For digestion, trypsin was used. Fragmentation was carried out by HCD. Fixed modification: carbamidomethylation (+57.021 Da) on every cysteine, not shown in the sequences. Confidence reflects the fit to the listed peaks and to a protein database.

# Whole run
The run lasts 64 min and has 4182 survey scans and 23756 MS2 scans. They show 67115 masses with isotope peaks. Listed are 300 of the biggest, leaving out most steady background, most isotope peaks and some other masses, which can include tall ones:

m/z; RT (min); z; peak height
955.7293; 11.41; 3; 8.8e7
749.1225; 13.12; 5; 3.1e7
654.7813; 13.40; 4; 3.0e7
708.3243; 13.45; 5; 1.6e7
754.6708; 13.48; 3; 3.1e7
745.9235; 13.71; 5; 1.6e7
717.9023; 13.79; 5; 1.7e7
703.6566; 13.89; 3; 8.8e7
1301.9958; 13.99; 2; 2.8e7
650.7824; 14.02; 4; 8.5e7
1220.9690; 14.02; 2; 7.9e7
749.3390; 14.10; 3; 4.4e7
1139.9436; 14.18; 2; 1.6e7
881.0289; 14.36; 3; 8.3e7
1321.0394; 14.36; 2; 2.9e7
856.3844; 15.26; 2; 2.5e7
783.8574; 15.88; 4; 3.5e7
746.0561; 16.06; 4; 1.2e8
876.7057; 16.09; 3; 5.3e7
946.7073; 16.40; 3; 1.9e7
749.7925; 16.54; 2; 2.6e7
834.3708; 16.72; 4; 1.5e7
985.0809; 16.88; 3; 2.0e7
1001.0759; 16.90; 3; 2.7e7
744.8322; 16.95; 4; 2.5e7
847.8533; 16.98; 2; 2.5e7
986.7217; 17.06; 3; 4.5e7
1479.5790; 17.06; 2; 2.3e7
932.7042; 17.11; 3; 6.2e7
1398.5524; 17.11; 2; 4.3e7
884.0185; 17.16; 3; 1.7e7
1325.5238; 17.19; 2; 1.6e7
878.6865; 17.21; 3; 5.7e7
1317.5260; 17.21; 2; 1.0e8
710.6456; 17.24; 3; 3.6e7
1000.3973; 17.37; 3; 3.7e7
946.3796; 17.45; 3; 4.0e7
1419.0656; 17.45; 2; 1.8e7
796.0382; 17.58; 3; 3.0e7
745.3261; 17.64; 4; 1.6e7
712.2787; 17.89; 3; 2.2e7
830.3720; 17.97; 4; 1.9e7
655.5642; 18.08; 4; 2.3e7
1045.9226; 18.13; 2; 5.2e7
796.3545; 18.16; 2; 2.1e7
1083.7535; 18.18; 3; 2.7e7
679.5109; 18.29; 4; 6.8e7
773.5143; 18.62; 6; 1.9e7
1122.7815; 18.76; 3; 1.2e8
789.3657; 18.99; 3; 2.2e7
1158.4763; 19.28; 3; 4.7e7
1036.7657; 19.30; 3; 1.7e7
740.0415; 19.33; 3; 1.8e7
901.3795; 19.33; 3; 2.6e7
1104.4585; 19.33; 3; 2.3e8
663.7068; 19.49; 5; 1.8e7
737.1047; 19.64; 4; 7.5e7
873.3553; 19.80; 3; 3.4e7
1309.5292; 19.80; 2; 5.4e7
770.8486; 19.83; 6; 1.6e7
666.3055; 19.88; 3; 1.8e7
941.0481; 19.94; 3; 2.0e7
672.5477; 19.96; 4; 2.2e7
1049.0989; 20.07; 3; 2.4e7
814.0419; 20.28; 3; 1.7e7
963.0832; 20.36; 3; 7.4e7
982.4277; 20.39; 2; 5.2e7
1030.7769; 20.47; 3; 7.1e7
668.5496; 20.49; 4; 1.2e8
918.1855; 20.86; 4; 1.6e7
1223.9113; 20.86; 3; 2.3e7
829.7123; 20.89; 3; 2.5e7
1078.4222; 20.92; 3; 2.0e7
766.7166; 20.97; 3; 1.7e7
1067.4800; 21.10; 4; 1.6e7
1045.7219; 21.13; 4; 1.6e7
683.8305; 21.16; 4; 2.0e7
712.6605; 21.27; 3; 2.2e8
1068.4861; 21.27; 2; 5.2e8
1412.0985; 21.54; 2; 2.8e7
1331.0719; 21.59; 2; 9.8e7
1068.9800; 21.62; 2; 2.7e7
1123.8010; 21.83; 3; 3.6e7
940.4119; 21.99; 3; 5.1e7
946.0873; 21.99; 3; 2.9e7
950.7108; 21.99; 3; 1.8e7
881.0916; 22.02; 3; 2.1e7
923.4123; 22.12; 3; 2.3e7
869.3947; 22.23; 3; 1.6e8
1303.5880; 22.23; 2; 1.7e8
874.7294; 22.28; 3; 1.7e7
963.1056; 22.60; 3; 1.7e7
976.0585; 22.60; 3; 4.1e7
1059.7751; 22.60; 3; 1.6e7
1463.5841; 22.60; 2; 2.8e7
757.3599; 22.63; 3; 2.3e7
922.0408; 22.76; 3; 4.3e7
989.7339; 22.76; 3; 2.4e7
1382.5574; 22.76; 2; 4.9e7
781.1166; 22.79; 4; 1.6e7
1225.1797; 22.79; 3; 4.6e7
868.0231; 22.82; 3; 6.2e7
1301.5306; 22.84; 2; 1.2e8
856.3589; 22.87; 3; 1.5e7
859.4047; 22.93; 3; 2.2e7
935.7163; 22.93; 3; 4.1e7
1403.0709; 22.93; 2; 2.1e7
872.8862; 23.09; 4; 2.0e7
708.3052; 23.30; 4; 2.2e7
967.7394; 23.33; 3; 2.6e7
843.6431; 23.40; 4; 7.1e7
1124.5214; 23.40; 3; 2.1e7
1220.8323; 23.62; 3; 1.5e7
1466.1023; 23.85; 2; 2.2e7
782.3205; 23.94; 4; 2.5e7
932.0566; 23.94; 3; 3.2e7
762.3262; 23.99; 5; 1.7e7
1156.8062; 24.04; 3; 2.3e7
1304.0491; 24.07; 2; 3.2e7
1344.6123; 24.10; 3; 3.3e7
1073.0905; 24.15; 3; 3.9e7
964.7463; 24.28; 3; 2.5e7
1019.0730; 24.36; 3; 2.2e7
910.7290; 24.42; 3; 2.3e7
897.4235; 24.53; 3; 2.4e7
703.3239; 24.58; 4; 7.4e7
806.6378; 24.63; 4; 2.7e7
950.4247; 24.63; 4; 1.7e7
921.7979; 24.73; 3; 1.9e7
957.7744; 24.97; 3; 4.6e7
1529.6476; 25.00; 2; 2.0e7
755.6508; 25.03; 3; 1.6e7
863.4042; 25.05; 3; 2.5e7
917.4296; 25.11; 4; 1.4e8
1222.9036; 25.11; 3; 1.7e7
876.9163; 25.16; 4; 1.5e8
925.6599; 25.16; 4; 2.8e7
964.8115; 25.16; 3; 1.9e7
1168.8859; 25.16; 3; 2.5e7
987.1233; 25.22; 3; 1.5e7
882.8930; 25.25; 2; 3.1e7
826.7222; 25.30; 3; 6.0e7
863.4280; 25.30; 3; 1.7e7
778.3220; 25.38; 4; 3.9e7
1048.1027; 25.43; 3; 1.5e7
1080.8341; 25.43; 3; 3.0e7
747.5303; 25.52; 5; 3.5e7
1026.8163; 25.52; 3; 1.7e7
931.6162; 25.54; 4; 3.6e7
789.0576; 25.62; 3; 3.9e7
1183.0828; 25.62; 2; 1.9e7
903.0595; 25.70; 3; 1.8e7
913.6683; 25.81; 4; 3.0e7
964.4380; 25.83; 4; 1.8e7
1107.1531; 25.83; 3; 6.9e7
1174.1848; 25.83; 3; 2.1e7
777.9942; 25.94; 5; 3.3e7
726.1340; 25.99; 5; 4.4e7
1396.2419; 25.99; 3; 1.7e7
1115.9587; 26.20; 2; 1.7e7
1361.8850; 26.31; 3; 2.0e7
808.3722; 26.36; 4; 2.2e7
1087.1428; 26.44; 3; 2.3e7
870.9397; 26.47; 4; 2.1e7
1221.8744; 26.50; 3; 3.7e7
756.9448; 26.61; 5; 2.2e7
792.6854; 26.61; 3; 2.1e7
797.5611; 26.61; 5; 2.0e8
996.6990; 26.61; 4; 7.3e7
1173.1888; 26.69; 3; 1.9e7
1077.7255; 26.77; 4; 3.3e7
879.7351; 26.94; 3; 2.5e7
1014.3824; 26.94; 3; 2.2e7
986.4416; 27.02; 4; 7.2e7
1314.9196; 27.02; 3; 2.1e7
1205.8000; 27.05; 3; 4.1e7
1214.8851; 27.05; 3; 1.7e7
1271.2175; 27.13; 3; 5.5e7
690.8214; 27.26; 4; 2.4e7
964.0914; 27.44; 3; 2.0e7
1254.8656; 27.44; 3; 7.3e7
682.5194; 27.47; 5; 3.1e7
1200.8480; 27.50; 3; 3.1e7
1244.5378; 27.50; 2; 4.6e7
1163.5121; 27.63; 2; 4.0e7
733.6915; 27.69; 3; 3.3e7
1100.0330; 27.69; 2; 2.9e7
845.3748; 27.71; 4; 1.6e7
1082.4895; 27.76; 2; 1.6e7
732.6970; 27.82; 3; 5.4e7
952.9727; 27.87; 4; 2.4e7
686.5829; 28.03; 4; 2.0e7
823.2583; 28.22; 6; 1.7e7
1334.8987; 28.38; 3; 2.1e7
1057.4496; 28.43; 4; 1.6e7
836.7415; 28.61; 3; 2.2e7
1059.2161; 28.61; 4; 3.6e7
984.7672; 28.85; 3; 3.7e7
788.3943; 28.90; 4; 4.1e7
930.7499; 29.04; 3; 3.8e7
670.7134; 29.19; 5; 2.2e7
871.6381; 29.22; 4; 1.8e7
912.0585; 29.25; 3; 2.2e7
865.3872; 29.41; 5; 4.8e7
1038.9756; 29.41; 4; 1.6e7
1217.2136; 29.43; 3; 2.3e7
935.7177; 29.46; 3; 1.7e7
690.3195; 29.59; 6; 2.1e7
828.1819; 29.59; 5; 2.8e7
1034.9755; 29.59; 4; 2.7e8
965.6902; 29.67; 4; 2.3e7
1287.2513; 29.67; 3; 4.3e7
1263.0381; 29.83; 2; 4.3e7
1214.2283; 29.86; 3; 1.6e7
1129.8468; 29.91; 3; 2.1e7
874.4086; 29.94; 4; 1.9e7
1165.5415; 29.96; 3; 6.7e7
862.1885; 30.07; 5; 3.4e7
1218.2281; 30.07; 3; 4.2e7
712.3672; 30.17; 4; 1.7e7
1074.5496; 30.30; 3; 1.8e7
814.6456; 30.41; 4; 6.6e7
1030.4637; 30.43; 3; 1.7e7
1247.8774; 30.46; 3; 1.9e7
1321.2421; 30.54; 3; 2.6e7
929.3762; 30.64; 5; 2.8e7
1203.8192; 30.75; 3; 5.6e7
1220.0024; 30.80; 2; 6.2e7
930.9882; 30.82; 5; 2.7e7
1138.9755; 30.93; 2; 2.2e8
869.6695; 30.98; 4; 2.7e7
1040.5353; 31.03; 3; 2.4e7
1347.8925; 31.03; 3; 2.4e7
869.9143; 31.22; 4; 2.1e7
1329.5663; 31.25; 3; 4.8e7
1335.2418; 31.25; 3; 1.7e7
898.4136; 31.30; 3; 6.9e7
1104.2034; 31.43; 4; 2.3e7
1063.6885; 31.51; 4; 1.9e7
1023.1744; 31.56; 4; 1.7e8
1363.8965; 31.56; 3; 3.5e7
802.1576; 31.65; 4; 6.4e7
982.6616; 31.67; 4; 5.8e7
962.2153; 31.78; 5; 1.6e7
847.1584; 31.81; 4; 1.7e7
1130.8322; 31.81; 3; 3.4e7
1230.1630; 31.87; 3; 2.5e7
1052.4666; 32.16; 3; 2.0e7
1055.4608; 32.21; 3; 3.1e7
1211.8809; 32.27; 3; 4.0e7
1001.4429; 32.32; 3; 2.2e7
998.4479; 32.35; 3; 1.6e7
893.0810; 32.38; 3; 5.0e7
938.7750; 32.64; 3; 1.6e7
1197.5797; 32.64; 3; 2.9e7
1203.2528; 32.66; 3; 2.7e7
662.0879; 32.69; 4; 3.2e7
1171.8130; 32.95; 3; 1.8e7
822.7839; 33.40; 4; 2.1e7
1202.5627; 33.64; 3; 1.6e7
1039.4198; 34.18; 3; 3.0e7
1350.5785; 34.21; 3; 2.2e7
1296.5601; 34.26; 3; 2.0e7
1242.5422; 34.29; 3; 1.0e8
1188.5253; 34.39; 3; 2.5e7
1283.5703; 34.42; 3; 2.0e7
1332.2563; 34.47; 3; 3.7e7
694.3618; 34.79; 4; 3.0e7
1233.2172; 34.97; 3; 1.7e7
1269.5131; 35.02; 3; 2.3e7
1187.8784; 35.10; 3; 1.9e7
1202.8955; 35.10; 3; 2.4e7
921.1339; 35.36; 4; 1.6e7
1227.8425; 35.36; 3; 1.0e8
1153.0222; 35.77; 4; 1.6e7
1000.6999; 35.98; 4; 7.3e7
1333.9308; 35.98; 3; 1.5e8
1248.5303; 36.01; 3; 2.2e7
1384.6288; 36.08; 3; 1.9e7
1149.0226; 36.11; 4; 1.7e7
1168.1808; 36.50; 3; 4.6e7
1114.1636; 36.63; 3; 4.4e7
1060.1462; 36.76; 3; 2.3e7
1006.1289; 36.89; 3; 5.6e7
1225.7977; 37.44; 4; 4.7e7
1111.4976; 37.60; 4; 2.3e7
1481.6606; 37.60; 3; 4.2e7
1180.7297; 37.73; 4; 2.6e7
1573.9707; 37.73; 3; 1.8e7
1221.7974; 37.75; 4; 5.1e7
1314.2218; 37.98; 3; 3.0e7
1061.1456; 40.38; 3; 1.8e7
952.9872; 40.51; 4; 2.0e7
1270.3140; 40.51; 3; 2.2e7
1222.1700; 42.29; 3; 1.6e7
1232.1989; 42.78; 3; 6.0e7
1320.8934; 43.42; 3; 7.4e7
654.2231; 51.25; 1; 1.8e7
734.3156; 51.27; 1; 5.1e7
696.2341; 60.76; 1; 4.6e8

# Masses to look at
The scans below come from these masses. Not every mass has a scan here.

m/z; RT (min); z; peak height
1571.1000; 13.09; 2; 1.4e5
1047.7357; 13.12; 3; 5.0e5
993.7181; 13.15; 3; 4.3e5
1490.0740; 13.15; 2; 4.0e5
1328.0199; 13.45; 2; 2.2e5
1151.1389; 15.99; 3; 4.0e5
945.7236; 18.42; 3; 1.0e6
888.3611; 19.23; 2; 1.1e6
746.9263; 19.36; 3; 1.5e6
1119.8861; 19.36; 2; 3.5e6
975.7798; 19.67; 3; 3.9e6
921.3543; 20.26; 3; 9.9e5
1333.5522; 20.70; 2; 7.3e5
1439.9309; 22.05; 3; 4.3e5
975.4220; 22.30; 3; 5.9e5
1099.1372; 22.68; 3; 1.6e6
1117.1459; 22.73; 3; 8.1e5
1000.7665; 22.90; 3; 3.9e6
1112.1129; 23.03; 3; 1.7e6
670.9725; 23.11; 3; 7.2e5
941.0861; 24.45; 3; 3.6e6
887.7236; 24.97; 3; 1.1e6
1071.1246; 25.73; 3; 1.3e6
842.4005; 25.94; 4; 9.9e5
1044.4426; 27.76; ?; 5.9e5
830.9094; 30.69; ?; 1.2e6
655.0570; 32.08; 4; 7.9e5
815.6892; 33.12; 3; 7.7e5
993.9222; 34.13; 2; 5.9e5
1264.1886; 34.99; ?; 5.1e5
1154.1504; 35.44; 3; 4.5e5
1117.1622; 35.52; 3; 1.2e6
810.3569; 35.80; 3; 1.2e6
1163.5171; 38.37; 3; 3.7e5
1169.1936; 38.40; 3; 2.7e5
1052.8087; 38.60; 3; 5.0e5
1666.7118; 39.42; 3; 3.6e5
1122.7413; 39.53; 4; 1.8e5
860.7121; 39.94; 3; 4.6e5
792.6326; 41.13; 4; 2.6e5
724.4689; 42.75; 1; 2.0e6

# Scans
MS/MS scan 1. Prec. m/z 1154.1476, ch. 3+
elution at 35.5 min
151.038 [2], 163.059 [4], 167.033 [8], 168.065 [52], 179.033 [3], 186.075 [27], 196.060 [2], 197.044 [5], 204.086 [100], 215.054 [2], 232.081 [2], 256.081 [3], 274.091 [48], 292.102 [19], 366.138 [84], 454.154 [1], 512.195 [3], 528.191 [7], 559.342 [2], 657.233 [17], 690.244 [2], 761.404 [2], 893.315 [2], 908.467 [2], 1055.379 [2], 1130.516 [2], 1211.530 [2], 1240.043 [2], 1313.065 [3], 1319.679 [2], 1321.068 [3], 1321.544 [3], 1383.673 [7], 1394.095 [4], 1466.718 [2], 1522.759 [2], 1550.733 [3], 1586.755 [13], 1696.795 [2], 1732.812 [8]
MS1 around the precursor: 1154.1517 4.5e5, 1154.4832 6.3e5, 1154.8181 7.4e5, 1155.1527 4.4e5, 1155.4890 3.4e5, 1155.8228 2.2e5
Matched peaks: 204.086 is ox HexNAc, 366.138 is ox HexHexNAc, 168.065 is ox HexNAc-2H2O, 186.075 is ox HexNAc-H2O, 1586.755 is Y1, 1732.812 is Y1+Fuc, 528.191 is ox Hex2HexNAc, 1383.673 is Y0, 512.195 is ox HexHexNAcFuc, 761.404 is y7, 908.467 is y8, 559.342 is y5
Best candidate: NM(+15.99)TLFSDLVAEK plus an N-glycan near 2077 Da; its composition is open
P(correct): 90%

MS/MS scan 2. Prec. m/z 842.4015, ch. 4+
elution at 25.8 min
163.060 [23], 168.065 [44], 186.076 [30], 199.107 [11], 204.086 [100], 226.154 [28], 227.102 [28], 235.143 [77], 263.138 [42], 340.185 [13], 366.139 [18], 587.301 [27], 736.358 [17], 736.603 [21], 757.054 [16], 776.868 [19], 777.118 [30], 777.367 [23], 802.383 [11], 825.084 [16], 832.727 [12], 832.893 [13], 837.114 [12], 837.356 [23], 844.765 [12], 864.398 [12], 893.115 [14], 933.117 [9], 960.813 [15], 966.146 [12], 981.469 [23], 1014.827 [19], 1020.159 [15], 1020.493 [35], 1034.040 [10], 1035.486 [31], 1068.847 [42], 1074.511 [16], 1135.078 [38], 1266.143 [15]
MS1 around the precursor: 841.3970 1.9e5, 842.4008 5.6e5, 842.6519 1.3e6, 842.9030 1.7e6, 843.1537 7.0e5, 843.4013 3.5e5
Matched peaks: no ion series assigned
Best candidate: none found

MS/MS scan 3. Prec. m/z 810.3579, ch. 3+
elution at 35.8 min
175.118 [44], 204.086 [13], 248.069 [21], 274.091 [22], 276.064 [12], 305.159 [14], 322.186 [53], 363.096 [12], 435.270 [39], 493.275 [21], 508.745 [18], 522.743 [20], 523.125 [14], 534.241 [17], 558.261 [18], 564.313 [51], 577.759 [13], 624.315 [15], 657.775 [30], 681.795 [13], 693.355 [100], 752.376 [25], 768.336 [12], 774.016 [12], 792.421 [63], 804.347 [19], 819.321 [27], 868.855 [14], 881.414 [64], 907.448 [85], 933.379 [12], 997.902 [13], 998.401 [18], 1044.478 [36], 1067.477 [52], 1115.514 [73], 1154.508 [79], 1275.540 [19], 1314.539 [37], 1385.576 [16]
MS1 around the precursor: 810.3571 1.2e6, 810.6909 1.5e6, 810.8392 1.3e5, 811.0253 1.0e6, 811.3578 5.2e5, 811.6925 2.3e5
Matched peaks: 693.355 is y5, 907.448 is y7, 1154.508 is y9, 1115.514 is b9, 881.414 is b7, 792.421 is y6, 322.186 is y2, 1067.477 is y8, 564.313 is y4, 175.118 is y1, 435.270 is y3, 1314.539 is y10, 1044.478 is b8, 657.775 is y10²⁺, 819.321 is b13²⁺, 752.376 is b6, 493.275 is b4, 248.069 is int. CS, 522.743 is b8²⁺, 1275.540 is b10, 804.347 is parent-H2O³⁺, 998.401 is b16²⁺ M+1, 558.261 is b9²⁺, 534.241 is y8²⁺, 1385.576 is y11, 624.315 is b5, 305.159 is y2-NH3, 523.125 is int. CSCD, 868.855 is b14²⁺, 681.795 is b11²⁺, 577.759 is y9²⁺, 997.902 is b16²⁺, 933.379 is b15²⁺, 276.064 is int. CD, 363.096 is int. SCD
Best candidate: LIEHMQEYACSCDVEEIFR
P(correct): 99%

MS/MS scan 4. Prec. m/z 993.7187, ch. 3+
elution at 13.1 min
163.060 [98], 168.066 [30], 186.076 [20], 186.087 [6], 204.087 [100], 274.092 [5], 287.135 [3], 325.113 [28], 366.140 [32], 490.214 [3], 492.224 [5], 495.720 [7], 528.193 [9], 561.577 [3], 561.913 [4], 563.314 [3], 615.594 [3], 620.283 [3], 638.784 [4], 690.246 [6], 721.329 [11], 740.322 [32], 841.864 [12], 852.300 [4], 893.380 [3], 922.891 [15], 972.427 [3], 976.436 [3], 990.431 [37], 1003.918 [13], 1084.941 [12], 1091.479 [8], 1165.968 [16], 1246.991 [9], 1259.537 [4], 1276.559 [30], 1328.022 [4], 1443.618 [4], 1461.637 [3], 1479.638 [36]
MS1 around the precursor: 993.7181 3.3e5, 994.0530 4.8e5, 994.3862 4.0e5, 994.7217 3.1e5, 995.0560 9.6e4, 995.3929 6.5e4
Matched peaks: 204.087 is ox HexNAc, 990.431 is y10, 1479.638 is Y1, 740.322 is Y1²⁺, 366.140 is ox HexHexNAc, 168.066 is ox HexNAc-2H2O, 1276.559 is Y0, 186.076 is ox HexNAc-H2O, 922.891 is Y3²⁺, 1003.918 is Y4²⁺, 1084.941 is Y5²⁺, 841.864 is Y2²⁺, 721.329 is y7, 528.193 is ox Hex2HexNAc, 1091.479 is y11, 495.720 is y10²⁺, 186.087 is b2, 492.224 is y4, 638.784 is Y0²⁺, 561.913 is Y2³⁺ M+1, 615.594 is Y3³⁺, 287.135 is b3, 561.577 is Y2³⁺, 972.427 is y10-H2O, 893.380 is y9, 620.283 is y6
Best candidate: N(+1702.58)ATPGDTGAGCQK
P(correct): 90%

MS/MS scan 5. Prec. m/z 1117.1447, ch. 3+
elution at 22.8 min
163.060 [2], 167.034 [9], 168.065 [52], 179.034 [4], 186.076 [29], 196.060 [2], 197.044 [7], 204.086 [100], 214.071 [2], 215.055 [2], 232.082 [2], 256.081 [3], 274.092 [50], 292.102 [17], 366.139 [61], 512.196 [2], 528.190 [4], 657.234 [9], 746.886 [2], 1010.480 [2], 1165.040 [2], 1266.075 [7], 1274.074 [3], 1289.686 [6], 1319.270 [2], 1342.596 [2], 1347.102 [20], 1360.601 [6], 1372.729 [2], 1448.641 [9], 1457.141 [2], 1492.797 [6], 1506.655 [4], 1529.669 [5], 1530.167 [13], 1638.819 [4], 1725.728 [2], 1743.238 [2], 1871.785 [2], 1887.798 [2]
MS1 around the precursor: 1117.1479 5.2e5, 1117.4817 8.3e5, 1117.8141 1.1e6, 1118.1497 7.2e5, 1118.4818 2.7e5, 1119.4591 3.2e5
Matched peaks: no ion series assigned
Best candidate: unknown

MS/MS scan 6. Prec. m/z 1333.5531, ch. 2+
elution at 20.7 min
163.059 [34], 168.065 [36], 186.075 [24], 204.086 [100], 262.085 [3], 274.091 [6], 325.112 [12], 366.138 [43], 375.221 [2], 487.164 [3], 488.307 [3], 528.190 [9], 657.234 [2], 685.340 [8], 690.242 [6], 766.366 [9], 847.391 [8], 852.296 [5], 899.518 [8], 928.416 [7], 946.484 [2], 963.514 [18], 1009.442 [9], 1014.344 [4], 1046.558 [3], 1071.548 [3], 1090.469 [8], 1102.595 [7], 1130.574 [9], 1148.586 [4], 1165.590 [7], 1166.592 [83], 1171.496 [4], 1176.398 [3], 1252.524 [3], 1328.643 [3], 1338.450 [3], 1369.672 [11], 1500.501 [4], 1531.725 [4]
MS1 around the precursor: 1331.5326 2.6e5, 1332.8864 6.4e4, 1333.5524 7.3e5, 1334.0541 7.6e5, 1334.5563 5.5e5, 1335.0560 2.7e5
Matched peaks: 204.086 is ox HexNAc, 1166.592 is Y1, 366.138 is ox HexHexNAc, 168.065 is ox HexNAc-2H2O, 186.075 is ox HexNAc-H2O, 963.514 is Y0, 1369.672 is Y2, 528.190 is ox Hex2HexNAc, 766.366 is Y3²⁺, 847.391 is Y4²⁺, 685.340 is Y2²⁺, 928.416 is Y5²⁺, 1531.725 is Y3, 488.307 is y4, 262.085 is b2, 375.221 is y3
Best candidate: NM(+15.99)TLLVEK carrying about 1703 Da of N-glycan of unsettled composition
P(correct): 90%

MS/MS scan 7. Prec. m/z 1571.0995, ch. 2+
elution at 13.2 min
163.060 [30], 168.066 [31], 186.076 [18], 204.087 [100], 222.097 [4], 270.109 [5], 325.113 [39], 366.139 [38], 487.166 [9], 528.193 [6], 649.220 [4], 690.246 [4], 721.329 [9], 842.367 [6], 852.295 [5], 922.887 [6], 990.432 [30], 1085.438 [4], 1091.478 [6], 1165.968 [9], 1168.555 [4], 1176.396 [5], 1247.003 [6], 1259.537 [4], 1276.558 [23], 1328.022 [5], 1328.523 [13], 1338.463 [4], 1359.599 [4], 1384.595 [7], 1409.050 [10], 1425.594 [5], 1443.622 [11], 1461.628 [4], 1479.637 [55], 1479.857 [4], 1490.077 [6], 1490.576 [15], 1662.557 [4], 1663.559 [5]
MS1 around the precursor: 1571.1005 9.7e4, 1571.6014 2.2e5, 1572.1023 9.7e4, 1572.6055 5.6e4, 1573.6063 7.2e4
Matched peaks: 204.087 is ox HexNAc, 1479.637 is Y1, 366.139 is ox HexHexNAc, 168.066 is ox HexNAc-2H2O, 990.432 is y10, 1276.558 is Y0, 186.076 is ox HexNAc-H2O, 721.329 is y7, 1091.478 is y11, 528.193 is ox Hex2HexNAc, 842.367 is b10, 922.887 is Y3²⁺, 270.109 is b3-NH3
Best candidate: NATPGDTGAGCQK carrying about 1865 Da of N-glycan of unsettled composition
P(correct): 90%

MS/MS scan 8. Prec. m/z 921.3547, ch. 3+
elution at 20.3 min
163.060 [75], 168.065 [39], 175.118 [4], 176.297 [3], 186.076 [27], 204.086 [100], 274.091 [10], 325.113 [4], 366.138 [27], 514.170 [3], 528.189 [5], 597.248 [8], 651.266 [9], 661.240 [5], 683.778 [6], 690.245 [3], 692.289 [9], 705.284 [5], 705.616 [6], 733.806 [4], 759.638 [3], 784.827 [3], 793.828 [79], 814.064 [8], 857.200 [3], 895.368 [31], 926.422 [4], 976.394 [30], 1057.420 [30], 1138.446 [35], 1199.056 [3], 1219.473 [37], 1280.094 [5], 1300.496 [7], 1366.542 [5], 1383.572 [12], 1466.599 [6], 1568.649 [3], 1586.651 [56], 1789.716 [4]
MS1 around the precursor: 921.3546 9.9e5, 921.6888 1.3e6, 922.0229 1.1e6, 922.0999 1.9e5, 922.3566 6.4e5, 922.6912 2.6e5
Matched peaks: 204.086 is ox HexNAc, 793.828 is Y1²⁺, 1586.651 is Y1, 168.065 is ox HexNAc-2H2O, 1138.446 is Y5²⁺, 895.368 is Y2²⁺, 976.394 is Y3²⁺, 1057.420 is Y4²⁺, 366.138 is ox HexHexNAc, 186.076 is ox HexNAc-H2O, 1383.572 is Y0, 651.266 is Y3³⁺, 692.289 is Y0²⁺, 597.248 is Y2³⁺, 705.616 is Y4³⁺ M+1, 661.240 is b5, 528.189 is ox Hex2HexNAc, 705.284 is Y4³⁺, 175.118 is y1, 1789.716 is Y2, 514.170 is b4
Best candidate: SECHFFNGTER plus an N-glycan near 1378 Da; its composition is open
P(correct): 90%

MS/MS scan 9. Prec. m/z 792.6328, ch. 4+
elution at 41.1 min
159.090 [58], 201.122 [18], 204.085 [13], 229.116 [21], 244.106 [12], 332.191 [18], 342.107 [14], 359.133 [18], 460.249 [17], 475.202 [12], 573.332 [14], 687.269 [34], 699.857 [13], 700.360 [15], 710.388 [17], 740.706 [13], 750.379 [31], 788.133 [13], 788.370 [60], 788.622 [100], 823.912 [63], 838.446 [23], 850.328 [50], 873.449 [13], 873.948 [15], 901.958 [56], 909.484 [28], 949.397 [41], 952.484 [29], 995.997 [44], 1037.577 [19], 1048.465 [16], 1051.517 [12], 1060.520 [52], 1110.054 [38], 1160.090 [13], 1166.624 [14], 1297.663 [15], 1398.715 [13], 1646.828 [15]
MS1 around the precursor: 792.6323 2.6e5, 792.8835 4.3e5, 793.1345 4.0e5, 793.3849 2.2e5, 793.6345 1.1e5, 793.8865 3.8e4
Matched peaks: 788.622 is parent-NH3⁴⁺ M+1, 823.912 is y16²⁺, 788.370 is parent-NH3⁴⁺, 159.090 is immonium W, 901.958 is y18²⁺, 1060.520 is y21²⁺, 850.328 is b8, 995.997 is y20²⁺, 949.397 is b9, 1110.054 is y22²⁺, 687.269 is b7, 750.379 is y15²⁺, 952.484 is y19²⁺, 909.484 is y10, 838.446 is y9, 229.116 is int. VE, 1037.577 is y11, 359.133 is b3, 332.191 is y4, 201.122 is y2-NH3, 710.388 is y7, 460.249 is y5, 1048.465 is b10, 1297.663 is y13, 873.948 is y17²⁺ M+1, 700.360 is y14²⁺ M+1, 1646.828 is y16, 1166.624 is y12, 573.332 is y6, 788.133 is parent-H2O⁴⁺, 1398.715 is y14, 873.449 is y17²⁺, 699.857 is y14²⁺, 244.106 is b2, 1051.517 is y21-H2O²⁺
Best candidate: WGDAGAEYVVESTGVFTTMEKAGAHLQGGAK
P(correct): 99%

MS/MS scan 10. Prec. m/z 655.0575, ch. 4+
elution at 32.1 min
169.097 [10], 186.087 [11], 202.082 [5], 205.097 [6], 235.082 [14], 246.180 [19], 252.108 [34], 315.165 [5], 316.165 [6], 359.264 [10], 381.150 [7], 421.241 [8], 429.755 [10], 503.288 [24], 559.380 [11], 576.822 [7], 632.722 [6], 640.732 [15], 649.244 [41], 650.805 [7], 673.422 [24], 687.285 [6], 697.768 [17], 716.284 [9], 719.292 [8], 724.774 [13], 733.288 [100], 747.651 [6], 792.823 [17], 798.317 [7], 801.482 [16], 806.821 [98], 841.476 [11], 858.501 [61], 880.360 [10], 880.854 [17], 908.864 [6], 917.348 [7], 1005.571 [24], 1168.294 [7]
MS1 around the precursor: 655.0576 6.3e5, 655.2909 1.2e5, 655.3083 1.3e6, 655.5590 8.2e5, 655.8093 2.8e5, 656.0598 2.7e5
Matched peaks: 733.288 is b13²⁺, 806.821 is b14²⁺, 858.501 is y8, 649.244 is b11²⁺, 252.108 is b2, 503.288 is y9²⁺, 673.422 is y6, 1005.571 is y9, 246.180 is y2, 697.768 is b12²⁺, 880.854 is b15²⁺ M+1, 801.482 is y7, 640.732 is b11-NH3²⁺, 235.082 is b2-NH3, 724.774 is b13-NH3²⁺, 559.380 is y5, 186.087 is int. GQ, 841.476 is y8-NH3, 880.360 is b15²⁺, 429.755 is y8²⁺, 359.264 is y3, 169.097 is int. PA, 421.241 is y8-NH3²⁺, 381.150 is int. HQD, 576.822 is y10²⁺, 316.165 is int. PAF, 908.864 is b16²⁺, 205.097 is int. FG, 315.165 is int. NSL, 202.082 is int. NS
Best candidate: NHNSDGYEHQDPAFFGQNSLLVK
P(correct): 99%

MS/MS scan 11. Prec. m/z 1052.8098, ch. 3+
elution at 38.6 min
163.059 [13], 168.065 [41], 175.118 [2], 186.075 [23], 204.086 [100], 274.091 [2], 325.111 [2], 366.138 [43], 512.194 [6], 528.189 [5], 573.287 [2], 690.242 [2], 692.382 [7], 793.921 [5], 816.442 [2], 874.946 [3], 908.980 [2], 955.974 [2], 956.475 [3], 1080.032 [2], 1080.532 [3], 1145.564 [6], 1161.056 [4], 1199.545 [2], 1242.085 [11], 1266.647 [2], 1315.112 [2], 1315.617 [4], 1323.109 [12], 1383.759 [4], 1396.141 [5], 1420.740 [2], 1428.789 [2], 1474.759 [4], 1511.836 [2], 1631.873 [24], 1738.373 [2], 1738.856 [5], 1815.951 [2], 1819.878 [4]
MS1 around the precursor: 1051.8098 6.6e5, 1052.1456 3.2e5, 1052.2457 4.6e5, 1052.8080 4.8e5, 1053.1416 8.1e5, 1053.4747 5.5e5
Matched peaks: no ion series assigned
Best candidate: none found

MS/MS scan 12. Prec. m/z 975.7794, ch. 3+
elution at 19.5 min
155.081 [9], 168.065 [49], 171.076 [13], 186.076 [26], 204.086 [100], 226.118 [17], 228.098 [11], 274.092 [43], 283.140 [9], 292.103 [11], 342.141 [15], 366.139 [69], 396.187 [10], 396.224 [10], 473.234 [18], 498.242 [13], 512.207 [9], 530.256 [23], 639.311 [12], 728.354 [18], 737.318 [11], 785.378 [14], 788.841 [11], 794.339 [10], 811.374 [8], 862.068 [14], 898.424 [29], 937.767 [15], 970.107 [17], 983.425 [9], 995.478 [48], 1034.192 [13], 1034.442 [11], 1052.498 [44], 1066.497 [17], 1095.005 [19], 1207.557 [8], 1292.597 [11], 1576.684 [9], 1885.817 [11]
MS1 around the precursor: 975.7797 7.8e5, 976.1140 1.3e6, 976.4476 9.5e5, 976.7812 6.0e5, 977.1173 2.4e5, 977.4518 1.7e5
Matched peaks: 639.311 is b6
Best candidate: LDVSHSDTEESVTDHAGPPSSELQGSDK via the M+1 peak
P(correct): 50%

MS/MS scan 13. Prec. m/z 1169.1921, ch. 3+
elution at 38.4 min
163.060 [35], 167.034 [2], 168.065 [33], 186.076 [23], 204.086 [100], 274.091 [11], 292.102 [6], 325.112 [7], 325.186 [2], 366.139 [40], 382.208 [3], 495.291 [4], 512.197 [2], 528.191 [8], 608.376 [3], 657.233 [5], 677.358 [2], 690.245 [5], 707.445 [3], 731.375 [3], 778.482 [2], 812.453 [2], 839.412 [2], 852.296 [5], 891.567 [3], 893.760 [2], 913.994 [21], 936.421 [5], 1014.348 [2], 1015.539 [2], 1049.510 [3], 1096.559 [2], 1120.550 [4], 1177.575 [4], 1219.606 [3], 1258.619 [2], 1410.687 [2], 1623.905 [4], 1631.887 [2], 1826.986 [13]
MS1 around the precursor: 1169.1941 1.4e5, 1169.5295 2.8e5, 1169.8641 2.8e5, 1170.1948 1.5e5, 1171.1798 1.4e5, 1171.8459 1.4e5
Matched peaks: 204.086 is ox HexNAc, 366.139 is ox HexHexNAc, 168.065 is ox HexNAc-2H2O, 186.076 is ox HexNAc-H2O, 913.994 is Y1²⁺, 1826.986 is Y1, 274.091 is ox NeuAc-H2O, 528.191 is ox Hex2HexNAc, 292.102 is ox NeuAc, 657.233 is ox HexHexNAcNeuAc, 1623.905 is Y0, 495.291 is b5, 707.445 is b7, 731.375 is Y3³⁺, 608.376 is b6, 382.208 is b4, 891.567 is b9, 812.453 is Y0²⁺, 839.412 is Y5³⁺, 677.358 is Y2³⁺, 1258.619 is Y5²⁺, 778.482 is b8, 512.197 is ox HexHexNAcFuc, 1096.559 is Y3²⁺, 325.186 is b3, 1015.539 is Y2²⁺
Best candidate: NPLGLIVALGENNTAK, glycosylated (about 1882 Da of glycan, composition uncertain)
P(correct): 90%

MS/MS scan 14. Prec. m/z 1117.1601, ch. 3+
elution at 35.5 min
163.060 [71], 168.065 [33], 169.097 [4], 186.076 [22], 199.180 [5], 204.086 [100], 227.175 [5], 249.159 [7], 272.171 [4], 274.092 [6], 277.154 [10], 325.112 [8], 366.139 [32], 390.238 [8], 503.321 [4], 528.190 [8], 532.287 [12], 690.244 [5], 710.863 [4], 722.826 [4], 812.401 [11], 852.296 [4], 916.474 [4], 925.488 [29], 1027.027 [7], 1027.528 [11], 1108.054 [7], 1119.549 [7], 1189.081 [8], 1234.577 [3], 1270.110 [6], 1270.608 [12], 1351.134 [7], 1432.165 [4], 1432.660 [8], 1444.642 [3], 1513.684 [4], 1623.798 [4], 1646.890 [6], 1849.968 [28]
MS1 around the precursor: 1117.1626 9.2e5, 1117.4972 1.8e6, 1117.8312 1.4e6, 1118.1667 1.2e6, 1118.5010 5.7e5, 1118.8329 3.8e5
Matched peaks: 204.086 is ox HexNAc, 168.065 is ox HexNAc-2H2O, 366.139 is ox HexHexNAc, 925.488 is Y1²⁺, 1849.968 is Y1, 186.076 is ox HexNAc-H2O, 1270.608 is Y5²⁺ M+1, 532.287 is y4, 1027.528 is Y2²⁺ M+1, 528.190 is ox Hex2HexNAc, 1189.081 is Y4²⁺, 1027.027 is Y2²⁺, 1108.054 is Y3²⁺, 1270.110 is Y5²⁺, 1646.890 is Y0, 199.180 is a2, 227.175 is b2, 272.171 is y2, 169.097 is int. PA, 710.863 is y13²⁺
Best candidate: LLPAFNTTSGLPYPR with an N-glycan of about 1703 Da, composition not settled
P(correct): 90%

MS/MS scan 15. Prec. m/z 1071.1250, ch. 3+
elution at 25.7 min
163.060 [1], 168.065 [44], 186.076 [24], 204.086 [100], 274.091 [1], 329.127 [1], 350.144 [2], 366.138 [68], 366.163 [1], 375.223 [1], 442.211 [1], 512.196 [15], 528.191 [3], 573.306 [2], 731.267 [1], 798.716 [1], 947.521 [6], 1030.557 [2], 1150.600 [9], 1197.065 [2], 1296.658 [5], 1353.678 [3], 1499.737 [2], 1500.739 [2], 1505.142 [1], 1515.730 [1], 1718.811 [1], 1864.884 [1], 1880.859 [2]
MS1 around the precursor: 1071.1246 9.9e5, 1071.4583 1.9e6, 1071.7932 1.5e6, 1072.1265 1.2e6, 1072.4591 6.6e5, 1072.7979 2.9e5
Matched peaks: no ion series assigned
Best candidate: unassigned

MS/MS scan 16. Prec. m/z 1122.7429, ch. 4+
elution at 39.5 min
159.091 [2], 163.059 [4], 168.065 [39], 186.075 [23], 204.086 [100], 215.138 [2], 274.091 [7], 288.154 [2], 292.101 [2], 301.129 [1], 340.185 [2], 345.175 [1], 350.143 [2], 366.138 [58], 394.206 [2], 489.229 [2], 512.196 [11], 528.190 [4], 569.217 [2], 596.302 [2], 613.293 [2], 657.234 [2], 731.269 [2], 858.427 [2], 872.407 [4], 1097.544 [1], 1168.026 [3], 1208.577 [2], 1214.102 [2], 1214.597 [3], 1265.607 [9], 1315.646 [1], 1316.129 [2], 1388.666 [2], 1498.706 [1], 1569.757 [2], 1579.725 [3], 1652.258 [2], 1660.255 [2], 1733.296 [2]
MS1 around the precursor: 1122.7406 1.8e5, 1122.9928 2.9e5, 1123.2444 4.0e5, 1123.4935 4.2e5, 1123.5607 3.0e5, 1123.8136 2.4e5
Matched peaks: no ion series assigned
Best candidate: no peptide assigned

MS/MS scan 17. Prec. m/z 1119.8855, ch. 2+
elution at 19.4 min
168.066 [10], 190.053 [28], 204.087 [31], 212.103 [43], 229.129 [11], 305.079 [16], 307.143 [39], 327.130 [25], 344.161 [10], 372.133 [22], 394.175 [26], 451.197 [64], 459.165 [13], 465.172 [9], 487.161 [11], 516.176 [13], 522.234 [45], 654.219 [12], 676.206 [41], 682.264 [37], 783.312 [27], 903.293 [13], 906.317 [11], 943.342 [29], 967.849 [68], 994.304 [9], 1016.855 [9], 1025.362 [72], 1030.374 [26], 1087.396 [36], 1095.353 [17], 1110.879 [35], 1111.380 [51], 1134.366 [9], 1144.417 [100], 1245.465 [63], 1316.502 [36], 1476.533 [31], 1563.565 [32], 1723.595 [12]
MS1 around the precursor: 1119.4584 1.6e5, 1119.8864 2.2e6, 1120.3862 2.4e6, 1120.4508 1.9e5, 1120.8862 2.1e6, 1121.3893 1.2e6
Matched peaks: 1144.417 is y11, 1025.362 is y19²⁺, 967.849 is y18²⁺, 451.197 is y4, 1245.465 is y12, 1111.380 is parent-NH3²⁺, 522.234 is y5, 212.103 is int. PN, 676.206 is b5, 307.143 is y2, 682.264 is y6, 1087.396 is y10, 1316.502 is y13, 1110.879 is parent-H2O²⁺, 1563.565 is y15, 1476.533 is y14, 943.342 is y8, 190.053 is b1, 783.312 is y7, 394.175 is y3, 1030.374 is y9, 327.130 is int. DPN, 372.133 is int. PNC, 1095.353 is b9, 305.079 is b2, 459.165 is int. PNCS, 516.176 is b4, 1723.595 is y16, 487.161 is int. DPNC, 994.304 is b8, 1016.855 is y19-NH3²⁺, 1134.366 is b10-H2O
Best candidate: (+42.01)-M(+15.99)DPNCSCATGGSCTCAGSCK
P(correct): 99%

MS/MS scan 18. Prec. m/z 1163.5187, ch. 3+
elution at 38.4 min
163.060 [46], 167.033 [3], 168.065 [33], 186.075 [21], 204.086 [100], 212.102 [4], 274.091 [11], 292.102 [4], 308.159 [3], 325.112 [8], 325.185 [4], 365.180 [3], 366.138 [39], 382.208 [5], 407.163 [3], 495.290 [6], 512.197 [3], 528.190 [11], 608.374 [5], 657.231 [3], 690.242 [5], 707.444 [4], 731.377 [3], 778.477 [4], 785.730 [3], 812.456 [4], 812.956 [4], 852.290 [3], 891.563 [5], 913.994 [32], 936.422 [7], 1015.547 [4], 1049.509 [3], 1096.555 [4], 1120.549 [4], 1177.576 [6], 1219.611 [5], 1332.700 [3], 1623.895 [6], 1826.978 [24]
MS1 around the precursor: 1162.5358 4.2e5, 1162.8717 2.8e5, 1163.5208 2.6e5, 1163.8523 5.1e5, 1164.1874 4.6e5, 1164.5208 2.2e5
Matched peaks: 204.086 is ox HexNAc, 366.138 is ox HexHexNAc, 168.065 is ox HexNAc-2H2O, 913.994 is Y1²⁺, 1826.978 is Y1, 186.075 is ox HexNAc-H2O, 528.190 is ox Hex2HexNAc, 1177.576 is Y4²⁺, 495.290 is b5, 1623.895 is Y0, 608.374 is b6, 382.208 is b4, 891.563 is b9, 707.444 is b7, 812.956 is Y0²⁺ M+1, 778.477 is b8, 1096.555 is Y3²⁺, 812.456 is Y0²⁺, 325.185 is b3, 212.102 is b2, 365.180 is b4-NH3, 731.377 is Y3³⁺, 308.159 is b3-NH3
Best candidate: NPLGLIVALGENNTAK, glycosylated (about 1865 Da of glycan, composition uncertain)
P(correct): 90%

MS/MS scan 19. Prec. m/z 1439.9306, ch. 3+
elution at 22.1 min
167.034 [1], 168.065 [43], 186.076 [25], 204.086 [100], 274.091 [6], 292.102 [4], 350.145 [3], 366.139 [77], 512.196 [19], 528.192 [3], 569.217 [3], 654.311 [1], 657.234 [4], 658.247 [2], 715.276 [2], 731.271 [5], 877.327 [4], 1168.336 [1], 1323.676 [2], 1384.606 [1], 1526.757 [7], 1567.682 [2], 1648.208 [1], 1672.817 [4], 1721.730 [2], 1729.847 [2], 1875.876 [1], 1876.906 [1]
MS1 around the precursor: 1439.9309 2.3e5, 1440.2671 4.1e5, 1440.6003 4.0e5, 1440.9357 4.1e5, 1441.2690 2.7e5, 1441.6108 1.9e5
Matched peaks: no ion series assigned
Best candidate: unidentified

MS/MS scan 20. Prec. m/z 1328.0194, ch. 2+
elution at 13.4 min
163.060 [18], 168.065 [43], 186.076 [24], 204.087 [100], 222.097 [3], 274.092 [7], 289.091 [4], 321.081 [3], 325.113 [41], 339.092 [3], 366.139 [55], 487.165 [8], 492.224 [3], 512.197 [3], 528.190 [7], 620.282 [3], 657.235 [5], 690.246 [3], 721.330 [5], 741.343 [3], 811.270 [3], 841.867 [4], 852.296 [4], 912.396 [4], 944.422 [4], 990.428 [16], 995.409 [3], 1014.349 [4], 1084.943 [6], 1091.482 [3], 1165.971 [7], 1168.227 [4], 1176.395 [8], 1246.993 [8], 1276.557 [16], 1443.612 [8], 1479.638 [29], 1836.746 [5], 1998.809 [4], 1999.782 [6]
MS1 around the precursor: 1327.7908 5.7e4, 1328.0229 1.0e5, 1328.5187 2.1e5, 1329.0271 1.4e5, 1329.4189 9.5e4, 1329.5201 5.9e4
Matched peaks: 204.087 is ox HexNAc, 366.139 is ox HexHexNAc, 168.065 is ox HexNAc-2H2O, 1479.638 is Y1, 186.076 is ox HexNAc-H2O, 990.428 is y10, 1276.557 is Y0, 528.190 is ox Hex2HexNAc, 1084.943 is Y5²⁺, 721.330 is y7, 841.867 is Y2²⁺, 1091.482 is y11, 620.282 is y6, 492.224 is y4
Best candidate: NATPGDTGAGCQK plus an N-glycan near 1378 Da; its composition is open
P(correct): 90%

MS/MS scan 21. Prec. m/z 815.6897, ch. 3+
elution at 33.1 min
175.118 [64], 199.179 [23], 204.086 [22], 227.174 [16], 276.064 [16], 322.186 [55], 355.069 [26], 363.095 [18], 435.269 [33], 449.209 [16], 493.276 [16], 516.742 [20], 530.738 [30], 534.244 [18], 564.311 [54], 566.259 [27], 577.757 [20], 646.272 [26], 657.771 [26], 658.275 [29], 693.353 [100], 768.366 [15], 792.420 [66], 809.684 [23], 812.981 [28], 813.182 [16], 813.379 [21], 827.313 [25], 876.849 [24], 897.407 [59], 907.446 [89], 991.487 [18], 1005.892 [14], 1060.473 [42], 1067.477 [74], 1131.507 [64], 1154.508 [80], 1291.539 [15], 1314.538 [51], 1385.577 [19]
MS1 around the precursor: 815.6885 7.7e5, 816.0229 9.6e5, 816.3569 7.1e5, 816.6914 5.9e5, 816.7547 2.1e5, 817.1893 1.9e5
Relative to scan 3, the neutral mass is about 16.00 Da heavier. Shared peaks include that scan's y7, y8, y8²⁺, y9, y9²⁺, y10, y10²⁺ and y11. Moved by the same mass, divided by the ion's charge: that scan's b6 to 768.366, b7 to 897.407, b8 to 1060.473, b8²⁺ to 530.738, b9 to 1131.507.
Matched peaks: 693.353 is y5, 907.446 is y7, 1154.508 is y9, 1067.477 is y8, 792.420 is y6, 1131.507 is b9, 175.118 is y1, 897.407 is b7, 322.186 is y2, 564.311 is y4, 1314.538 is y10, 1060.473 is b8, 435.269 is y3, 530.738 is b8²⁺, 658.275 is y10²⁺ M+1, 566.259 is b9²⁺, 657.771 is y10²⁺, 646.272 is b10²⁺, 827.313 is b13²⁺, 876.849 is b14²⁺, 199.179 is a2, 809.684 is parent-H2O³⁺, 577.757 is y9²⁺, 1385.577 is y11, 363.095 is int. SCD, 534.244 is y8²⁺, 449.209 is b7²⁺, 276.064 is int. CD, 493.276 is b4, 227.174 is b2, 768.366 is b6, 1291.539 is b10, 1005.892 is b16²⁺
Best candidate: LIEHM(+15.99)QEYACSCDVEEIFR
P(correct): 99%

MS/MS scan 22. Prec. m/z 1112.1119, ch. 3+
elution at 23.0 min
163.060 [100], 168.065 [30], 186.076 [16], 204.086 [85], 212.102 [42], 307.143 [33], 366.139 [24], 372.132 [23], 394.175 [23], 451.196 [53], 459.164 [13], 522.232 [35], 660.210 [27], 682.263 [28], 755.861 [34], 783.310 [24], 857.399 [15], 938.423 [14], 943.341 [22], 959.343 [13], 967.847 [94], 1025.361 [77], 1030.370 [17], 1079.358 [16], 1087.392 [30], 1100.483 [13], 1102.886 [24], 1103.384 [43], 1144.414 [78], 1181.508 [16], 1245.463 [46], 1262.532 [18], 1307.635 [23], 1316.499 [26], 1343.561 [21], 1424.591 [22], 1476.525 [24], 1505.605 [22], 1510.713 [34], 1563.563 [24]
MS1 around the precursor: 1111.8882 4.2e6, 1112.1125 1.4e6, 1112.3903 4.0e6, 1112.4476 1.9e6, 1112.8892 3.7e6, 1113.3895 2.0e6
Matched peaks: no ion series assigned
Best candidate: no reliable match

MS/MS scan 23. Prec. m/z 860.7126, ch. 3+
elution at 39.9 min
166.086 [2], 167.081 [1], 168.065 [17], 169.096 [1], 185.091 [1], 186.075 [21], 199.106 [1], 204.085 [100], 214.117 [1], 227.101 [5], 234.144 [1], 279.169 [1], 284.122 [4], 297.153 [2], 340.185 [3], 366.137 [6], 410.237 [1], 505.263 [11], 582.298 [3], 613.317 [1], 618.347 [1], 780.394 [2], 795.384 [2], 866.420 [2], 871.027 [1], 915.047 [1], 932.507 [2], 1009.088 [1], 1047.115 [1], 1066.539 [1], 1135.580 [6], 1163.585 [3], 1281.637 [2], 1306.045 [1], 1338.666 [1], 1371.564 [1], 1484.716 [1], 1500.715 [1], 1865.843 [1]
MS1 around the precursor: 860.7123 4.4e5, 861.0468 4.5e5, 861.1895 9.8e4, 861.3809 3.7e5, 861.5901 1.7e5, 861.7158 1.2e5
Matched peaks: 204.085 is ox HexNAc, 186.075 is ox HexNAc-H2O, 168.065 is ox HexNAc-2H2O, 505.263 is y4, 366.137 is ox HexHexNAc, 1135.580 is Y1, 227.101 is int. PE, 340.185 is int. LPE, 1281.637 is Y1+Fuc, 297.153 is b3-H2O, 932.507 is Y0, 166.086 is y1, 1338.666 is Y2, 279.169 is y2, 214.117 is b2, 410.237 is b4-H2O, 199.106 is int. PE-CO, 618.347 is y5, 1500.715 is Y3, 1484.716 is Y2+Fuc
Best candidate: N(+1647.61)VTLPEIF
P(correct): 90%

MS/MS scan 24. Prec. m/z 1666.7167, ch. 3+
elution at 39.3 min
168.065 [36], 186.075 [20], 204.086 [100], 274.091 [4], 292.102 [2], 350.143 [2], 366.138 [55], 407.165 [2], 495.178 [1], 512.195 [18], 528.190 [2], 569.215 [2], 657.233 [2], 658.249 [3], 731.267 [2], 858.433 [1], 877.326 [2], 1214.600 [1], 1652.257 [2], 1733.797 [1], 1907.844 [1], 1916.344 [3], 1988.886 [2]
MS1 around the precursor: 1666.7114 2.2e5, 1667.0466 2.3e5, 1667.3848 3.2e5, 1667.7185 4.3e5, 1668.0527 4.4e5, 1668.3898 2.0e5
Matched peaks: no ion series assigned
Best candidate: none found

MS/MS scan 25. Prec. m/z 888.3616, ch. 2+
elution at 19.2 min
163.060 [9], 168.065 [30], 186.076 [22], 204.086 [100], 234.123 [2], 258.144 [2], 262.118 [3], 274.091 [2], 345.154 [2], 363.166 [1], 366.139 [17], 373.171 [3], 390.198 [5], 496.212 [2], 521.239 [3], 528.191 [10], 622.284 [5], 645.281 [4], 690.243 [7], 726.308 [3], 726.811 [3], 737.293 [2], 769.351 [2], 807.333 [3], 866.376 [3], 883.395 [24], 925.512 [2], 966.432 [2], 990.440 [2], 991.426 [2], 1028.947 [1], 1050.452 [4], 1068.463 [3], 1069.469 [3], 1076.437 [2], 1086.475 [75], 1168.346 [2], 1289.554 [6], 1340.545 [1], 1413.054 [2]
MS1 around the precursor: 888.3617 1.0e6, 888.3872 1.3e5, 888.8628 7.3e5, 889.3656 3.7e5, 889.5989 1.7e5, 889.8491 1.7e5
Matched peaks: 204.086 is ox HexNAc, 1086.475 is Y1, 168.065 is ox HexNAc-2H2O, 883.395 is Y0, 186.076 is ox HexNAc-H2O, 366.139 is ox HexHexNAc, 528.191 is ox Hex2HexNAc, 1289.554 is Y2, 390.198 is y3, 622.284 is y5, 645.281 is Y2²⁺, 262.118 is b2, 521.239 is y4, 807.333 is Y4²⁺, 726.811 is Y3²⁺ M+1, 726.308 is Y3²⁺, 373.171 is y3-NH3, 345.154 is b3-H2O, 258.144 is y2-H2O, 737.293 is b6, 769.351 is y6, 234.123 is a2, 363.166 is b3
Best candidate: N(+892.32)FTMNEK
P(correct): 90%

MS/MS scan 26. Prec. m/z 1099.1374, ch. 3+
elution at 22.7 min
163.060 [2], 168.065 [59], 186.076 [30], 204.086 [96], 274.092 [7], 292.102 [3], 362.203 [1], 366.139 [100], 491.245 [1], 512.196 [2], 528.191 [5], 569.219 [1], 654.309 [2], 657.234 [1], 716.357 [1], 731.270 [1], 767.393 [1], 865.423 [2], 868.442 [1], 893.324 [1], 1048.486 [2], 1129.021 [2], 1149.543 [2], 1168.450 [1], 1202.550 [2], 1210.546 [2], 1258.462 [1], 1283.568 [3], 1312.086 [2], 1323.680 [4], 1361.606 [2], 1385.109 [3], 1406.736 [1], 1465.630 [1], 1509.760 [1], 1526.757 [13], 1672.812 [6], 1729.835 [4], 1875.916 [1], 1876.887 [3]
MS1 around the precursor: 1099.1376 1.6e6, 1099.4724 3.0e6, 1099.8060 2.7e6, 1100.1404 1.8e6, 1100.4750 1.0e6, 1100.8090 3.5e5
Matched peaks: 366.139 is ox HexHexNAc, 204.086 is ox HexNAc, 168.065 is ox HexNAc-2H2O, 186.076 is ox HexNAc-H2O, 1526.757 is Y1, 1672.812 is Y1+Fuc, 528.191 is ox Hex2HexNAc, 1323.680 is Y0, 1729.835 is Y2, 654.309 is y5, 512.196 is ox HexHexNAcFuc, 865.423 is Y2²⁺, 491.245 is y4, 767.393 is y6, 868.442 is y7, 362.203 is y3
Best candidate: IVNETLYENTK, glycosylated (about 1972 Da of glycan, composition uncertain)
P(correct): 90%

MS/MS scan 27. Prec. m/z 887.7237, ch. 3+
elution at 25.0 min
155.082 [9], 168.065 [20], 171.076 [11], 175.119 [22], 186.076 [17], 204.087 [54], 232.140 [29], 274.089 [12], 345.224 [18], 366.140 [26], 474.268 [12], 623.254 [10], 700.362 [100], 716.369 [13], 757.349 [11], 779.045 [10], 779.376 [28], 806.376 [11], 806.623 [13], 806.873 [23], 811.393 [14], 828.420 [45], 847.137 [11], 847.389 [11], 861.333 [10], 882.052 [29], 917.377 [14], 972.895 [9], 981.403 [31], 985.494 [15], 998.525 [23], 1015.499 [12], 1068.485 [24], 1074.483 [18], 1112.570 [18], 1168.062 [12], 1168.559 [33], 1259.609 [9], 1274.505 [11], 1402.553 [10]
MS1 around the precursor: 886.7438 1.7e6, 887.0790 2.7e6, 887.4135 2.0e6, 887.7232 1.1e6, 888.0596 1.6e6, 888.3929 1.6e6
Matched peaks: 700.362 is y6, 828.420 is y7, 981.403 is b18²⁺, 232.140 is y2, 882.052 is parent-NH3³⁺, 998.525 is y9, 175.119 is y1, 1112.570 is y10, 345.224 is y3, 811.393 is y7-NH3, 917.377 is b17²⁺, 474.268 is y4, 1274.505 is b12, 1402.553 is b13, 623.254 is b5, 972.895 is b18-NH3²⁺, 1259.609 is y11
Best candidate: DNQHQGSYSEGAQM(+15.99)NGIQPEEIGR
P(correct): 90%

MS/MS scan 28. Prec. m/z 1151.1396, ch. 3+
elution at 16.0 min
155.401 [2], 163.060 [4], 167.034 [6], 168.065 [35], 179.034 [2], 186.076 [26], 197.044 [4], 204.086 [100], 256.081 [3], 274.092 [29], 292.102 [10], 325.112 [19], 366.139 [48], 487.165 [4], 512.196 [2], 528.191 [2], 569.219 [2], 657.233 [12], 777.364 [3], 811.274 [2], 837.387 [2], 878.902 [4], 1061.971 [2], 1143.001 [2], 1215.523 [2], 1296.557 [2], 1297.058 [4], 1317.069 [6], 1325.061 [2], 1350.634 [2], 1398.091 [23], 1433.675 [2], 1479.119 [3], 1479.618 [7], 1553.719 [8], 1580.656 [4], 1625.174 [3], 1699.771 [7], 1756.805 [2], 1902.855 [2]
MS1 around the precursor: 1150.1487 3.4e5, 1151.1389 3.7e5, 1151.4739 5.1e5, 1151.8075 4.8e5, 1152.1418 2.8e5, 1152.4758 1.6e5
Matched peaks: no ion series assigned
Best candidate: no reliable match

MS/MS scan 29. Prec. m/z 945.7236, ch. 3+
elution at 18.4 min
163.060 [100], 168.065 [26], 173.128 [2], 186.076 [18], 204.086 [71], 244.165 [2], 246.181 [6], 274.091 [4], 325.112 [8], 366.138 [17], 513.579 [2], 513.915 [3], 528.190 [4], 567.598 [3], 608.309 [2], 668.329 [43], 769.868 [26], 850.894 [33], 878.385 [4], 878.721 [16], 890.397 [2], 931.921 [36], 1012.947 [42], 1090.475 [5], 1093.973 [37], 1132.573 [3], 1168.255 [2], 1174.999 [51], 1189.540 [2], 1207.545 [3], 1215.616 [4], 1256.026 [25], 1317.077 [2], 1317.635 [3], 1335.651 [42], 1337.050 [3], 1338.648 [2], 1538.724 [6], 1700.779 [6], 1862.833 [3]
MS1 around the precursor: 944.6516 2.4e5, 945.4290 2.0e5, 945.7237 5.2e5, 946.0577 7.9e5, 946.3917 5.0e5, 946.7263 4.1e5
Matched peaks: no ion series assigned
Best candidate: no confident match

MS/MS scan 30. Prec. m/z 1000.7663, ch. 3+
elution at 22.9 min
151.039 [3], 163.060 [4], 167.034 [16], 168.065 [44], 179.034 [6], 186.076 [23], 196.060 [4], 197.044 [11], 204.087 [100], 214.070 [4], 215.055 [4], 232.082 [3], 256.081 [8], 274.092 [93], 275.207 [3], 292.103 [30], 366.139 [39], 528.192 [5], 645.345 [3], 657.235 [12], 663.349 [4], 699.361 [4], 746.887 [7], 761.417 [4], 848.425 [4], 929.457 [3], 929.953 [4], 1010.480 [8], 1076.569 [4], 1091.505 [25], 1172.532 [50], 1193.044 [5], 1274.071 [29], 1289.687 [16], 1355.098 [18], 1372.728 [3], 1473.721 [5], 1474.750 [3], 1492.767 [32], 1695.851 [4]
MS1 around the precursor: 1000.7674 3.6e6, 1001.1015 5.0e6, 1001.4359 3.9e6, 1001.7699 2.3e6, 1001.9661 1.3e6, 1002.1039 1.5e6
Matched peaks: 204.087 is ox HexNAc, 274.092 is ox NeuAc-H2O, 168.065 is ox HexNAc-2H2O, 366.139 is ox HexHexNAc, 1492.767 is Y1, 292.103 is ox NeuAc, 1091.505 is Y5²⁺, 186.076 is ox HexNAc-H2O, 1289.687 is Y0, 657.235 is ox HexHexNAcNeuAc, 1010.480 is Y4²⁺, 746.887 is Y1²⁺, 528.192 is ox Hex2HexNAc, 848.425 is Y2²⁺, 929.953 is Y3²⁺ M+1, 1076.569 is y9, 1695.851 is Y2, 663.349 is y5, 929.457 is Y3²⁺, 645.345 is y5-H2O, 275.207 is y2
Best candidate: N(+1710.60)VTAQICIDKK
P(correct): 90%

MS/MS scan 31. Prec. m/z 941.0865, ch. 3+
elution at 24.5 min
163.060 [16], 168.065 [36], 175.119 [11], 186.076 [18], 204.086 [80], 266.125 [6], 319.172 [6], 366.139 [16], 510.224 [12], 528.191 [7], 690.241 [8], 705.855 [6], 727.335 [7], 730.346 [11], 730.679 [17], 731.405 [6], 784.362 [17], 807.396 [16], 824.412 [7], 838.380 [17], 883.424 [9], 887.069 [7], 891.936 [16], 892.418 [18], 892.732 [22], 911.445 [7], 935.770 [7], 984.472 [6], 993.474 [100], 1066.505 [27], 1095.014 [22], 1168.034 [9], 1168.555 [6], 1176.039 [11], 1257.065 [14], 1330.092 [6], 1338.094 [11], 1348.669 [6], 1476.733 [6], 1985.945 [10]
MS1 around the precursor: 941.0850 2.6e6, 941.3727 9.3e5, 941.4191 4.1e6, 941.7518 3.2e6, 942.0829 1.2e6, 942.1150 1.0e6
Matched peaks: 993.474 is Y1²⁺, 204.086 is ox HexNAc, 168.065 is ox HexNAc-2H2O, 1066.505 is Y1+Fuc²⁺, 1095.014 is Y2²⁺, 186.076 is ox HexNAc-H2O, 784.362 is Y3³⁺, 838.380 is Y4³⁺, 730.679 is Y2³⁺ M+1, 891.936 is Y0²⁺, 366.139 is ox HexHexNAc, 1257.065 is Y4²⁺, 510.224 is b3, 1338.094 is Y5²⁺, 1176.039 is Y3²⁺, 730.346 is Y2³⁺, 175.119 is y1, 1985.945 is Y1, 1168.034 is Y2+Fuc²⁺, 528.191 is ox Hex2HexNAc, 731.405 is y6, 266.125 is int. HQ, 705.855 is y12²⁺
Best candidate: WWHQQTN(+1038.38)ATQEVVR
P(correct): 90%

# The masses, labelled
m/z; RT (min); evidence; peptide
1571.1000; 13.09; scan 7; NATPGDTGAGCQK, glycosylated (about 1865 Da of glycan, composition uncertain)
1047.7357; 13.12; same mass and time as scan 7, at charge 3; NATPGDTGAGCQK with an N-glycan of about 1865 Da, composition not settled
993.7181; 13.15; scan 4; N(+1702.58)ATPGDTGAGCQK
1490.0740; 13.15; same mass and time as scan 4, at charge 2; N(+1702.58)ATPGDTGAGCQK
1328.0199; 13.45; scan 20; NATPGDTGAGCQK, glycosylated (about 1378 Da of glycan, composition uncertain)
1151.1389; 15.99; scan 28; unlabelled
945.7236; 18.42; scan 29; unlabelled
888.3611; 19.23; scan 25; N(+892.32)FTMNEK
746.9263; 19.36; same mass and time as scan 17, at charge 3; (+42.01)-M(+15.99)DPNCSCATGGSCTCAGSCK
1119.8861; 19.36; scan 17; (+42.01)-M(+15.99)DPNCSCATGGSCTCAGSCK
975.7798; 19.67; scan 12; LDVSHSDTEESVTDHAGPPSSELQGSDK via the M+1 peak (only a guess)
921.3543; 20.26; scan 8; SECHFFNGTER with an N-glycan of about 1378 Da, composition not settled
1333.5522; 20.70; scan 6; NM(+15.99)TLLVEK, glycosylated (about 1703 Da of glycan, composition uncertain)
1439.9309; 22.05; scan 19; unlabelled
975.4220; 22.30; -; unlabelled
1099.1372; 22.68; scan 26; IVNETLYENTK plus an N-glycan near 1972 Da; its composition is open
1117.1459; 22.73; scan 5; unlabelled
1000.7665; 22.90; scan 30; N(+1710.60)VTAQICIDKK
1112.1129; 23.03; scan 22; unlabelled
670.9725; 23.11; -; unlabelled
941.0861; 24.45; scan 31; WWHQQTN(+1038.38)ATQEVVR
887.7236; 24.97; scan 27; DNQHQGSYSEGAQM(+15.99)NGIQPEEIGR
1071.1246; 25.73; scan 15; unlabelled
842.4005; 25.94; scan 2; unlabelled
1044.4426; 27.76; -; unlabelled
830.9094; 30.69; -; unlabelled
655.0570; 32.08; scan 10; NHNSDGYEHQDPAFFGQNSLLVK
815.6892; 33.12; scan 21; LIEHM(+15.99)QEYACSCDVEEIFR
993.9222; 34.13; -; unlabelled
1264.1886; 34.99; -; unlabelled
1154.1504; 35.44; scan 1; NM(+15.99)TLFSDLVAEK carrying about 2077 Da of N-glycan of unsettled composition
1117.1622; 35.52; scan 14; LLPAFNTTSGLPYPR carrying about 1703 Da of N-glycan of unsettled composition
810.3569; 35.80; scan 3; LIEHMQEYACSCDVEEIFR
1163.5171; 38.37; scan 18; NPLGLIVALGENNTAK plus an N-glycan near 1865 Da; its composition is open
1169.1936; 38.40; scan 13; NPLGLIVALGENNTAK carrying about 1882 Da of N-glycan of unsettled composition
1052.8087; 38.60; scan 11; unlabelled
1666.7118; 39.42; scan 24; unlabelled
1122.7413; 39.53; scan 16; unlabelled
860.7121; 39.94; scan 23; N(+1647.61)VTLPEIF
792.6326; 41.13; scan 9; WGDAGAEYVVESTGVFTTMEKAGAHLQGGAK
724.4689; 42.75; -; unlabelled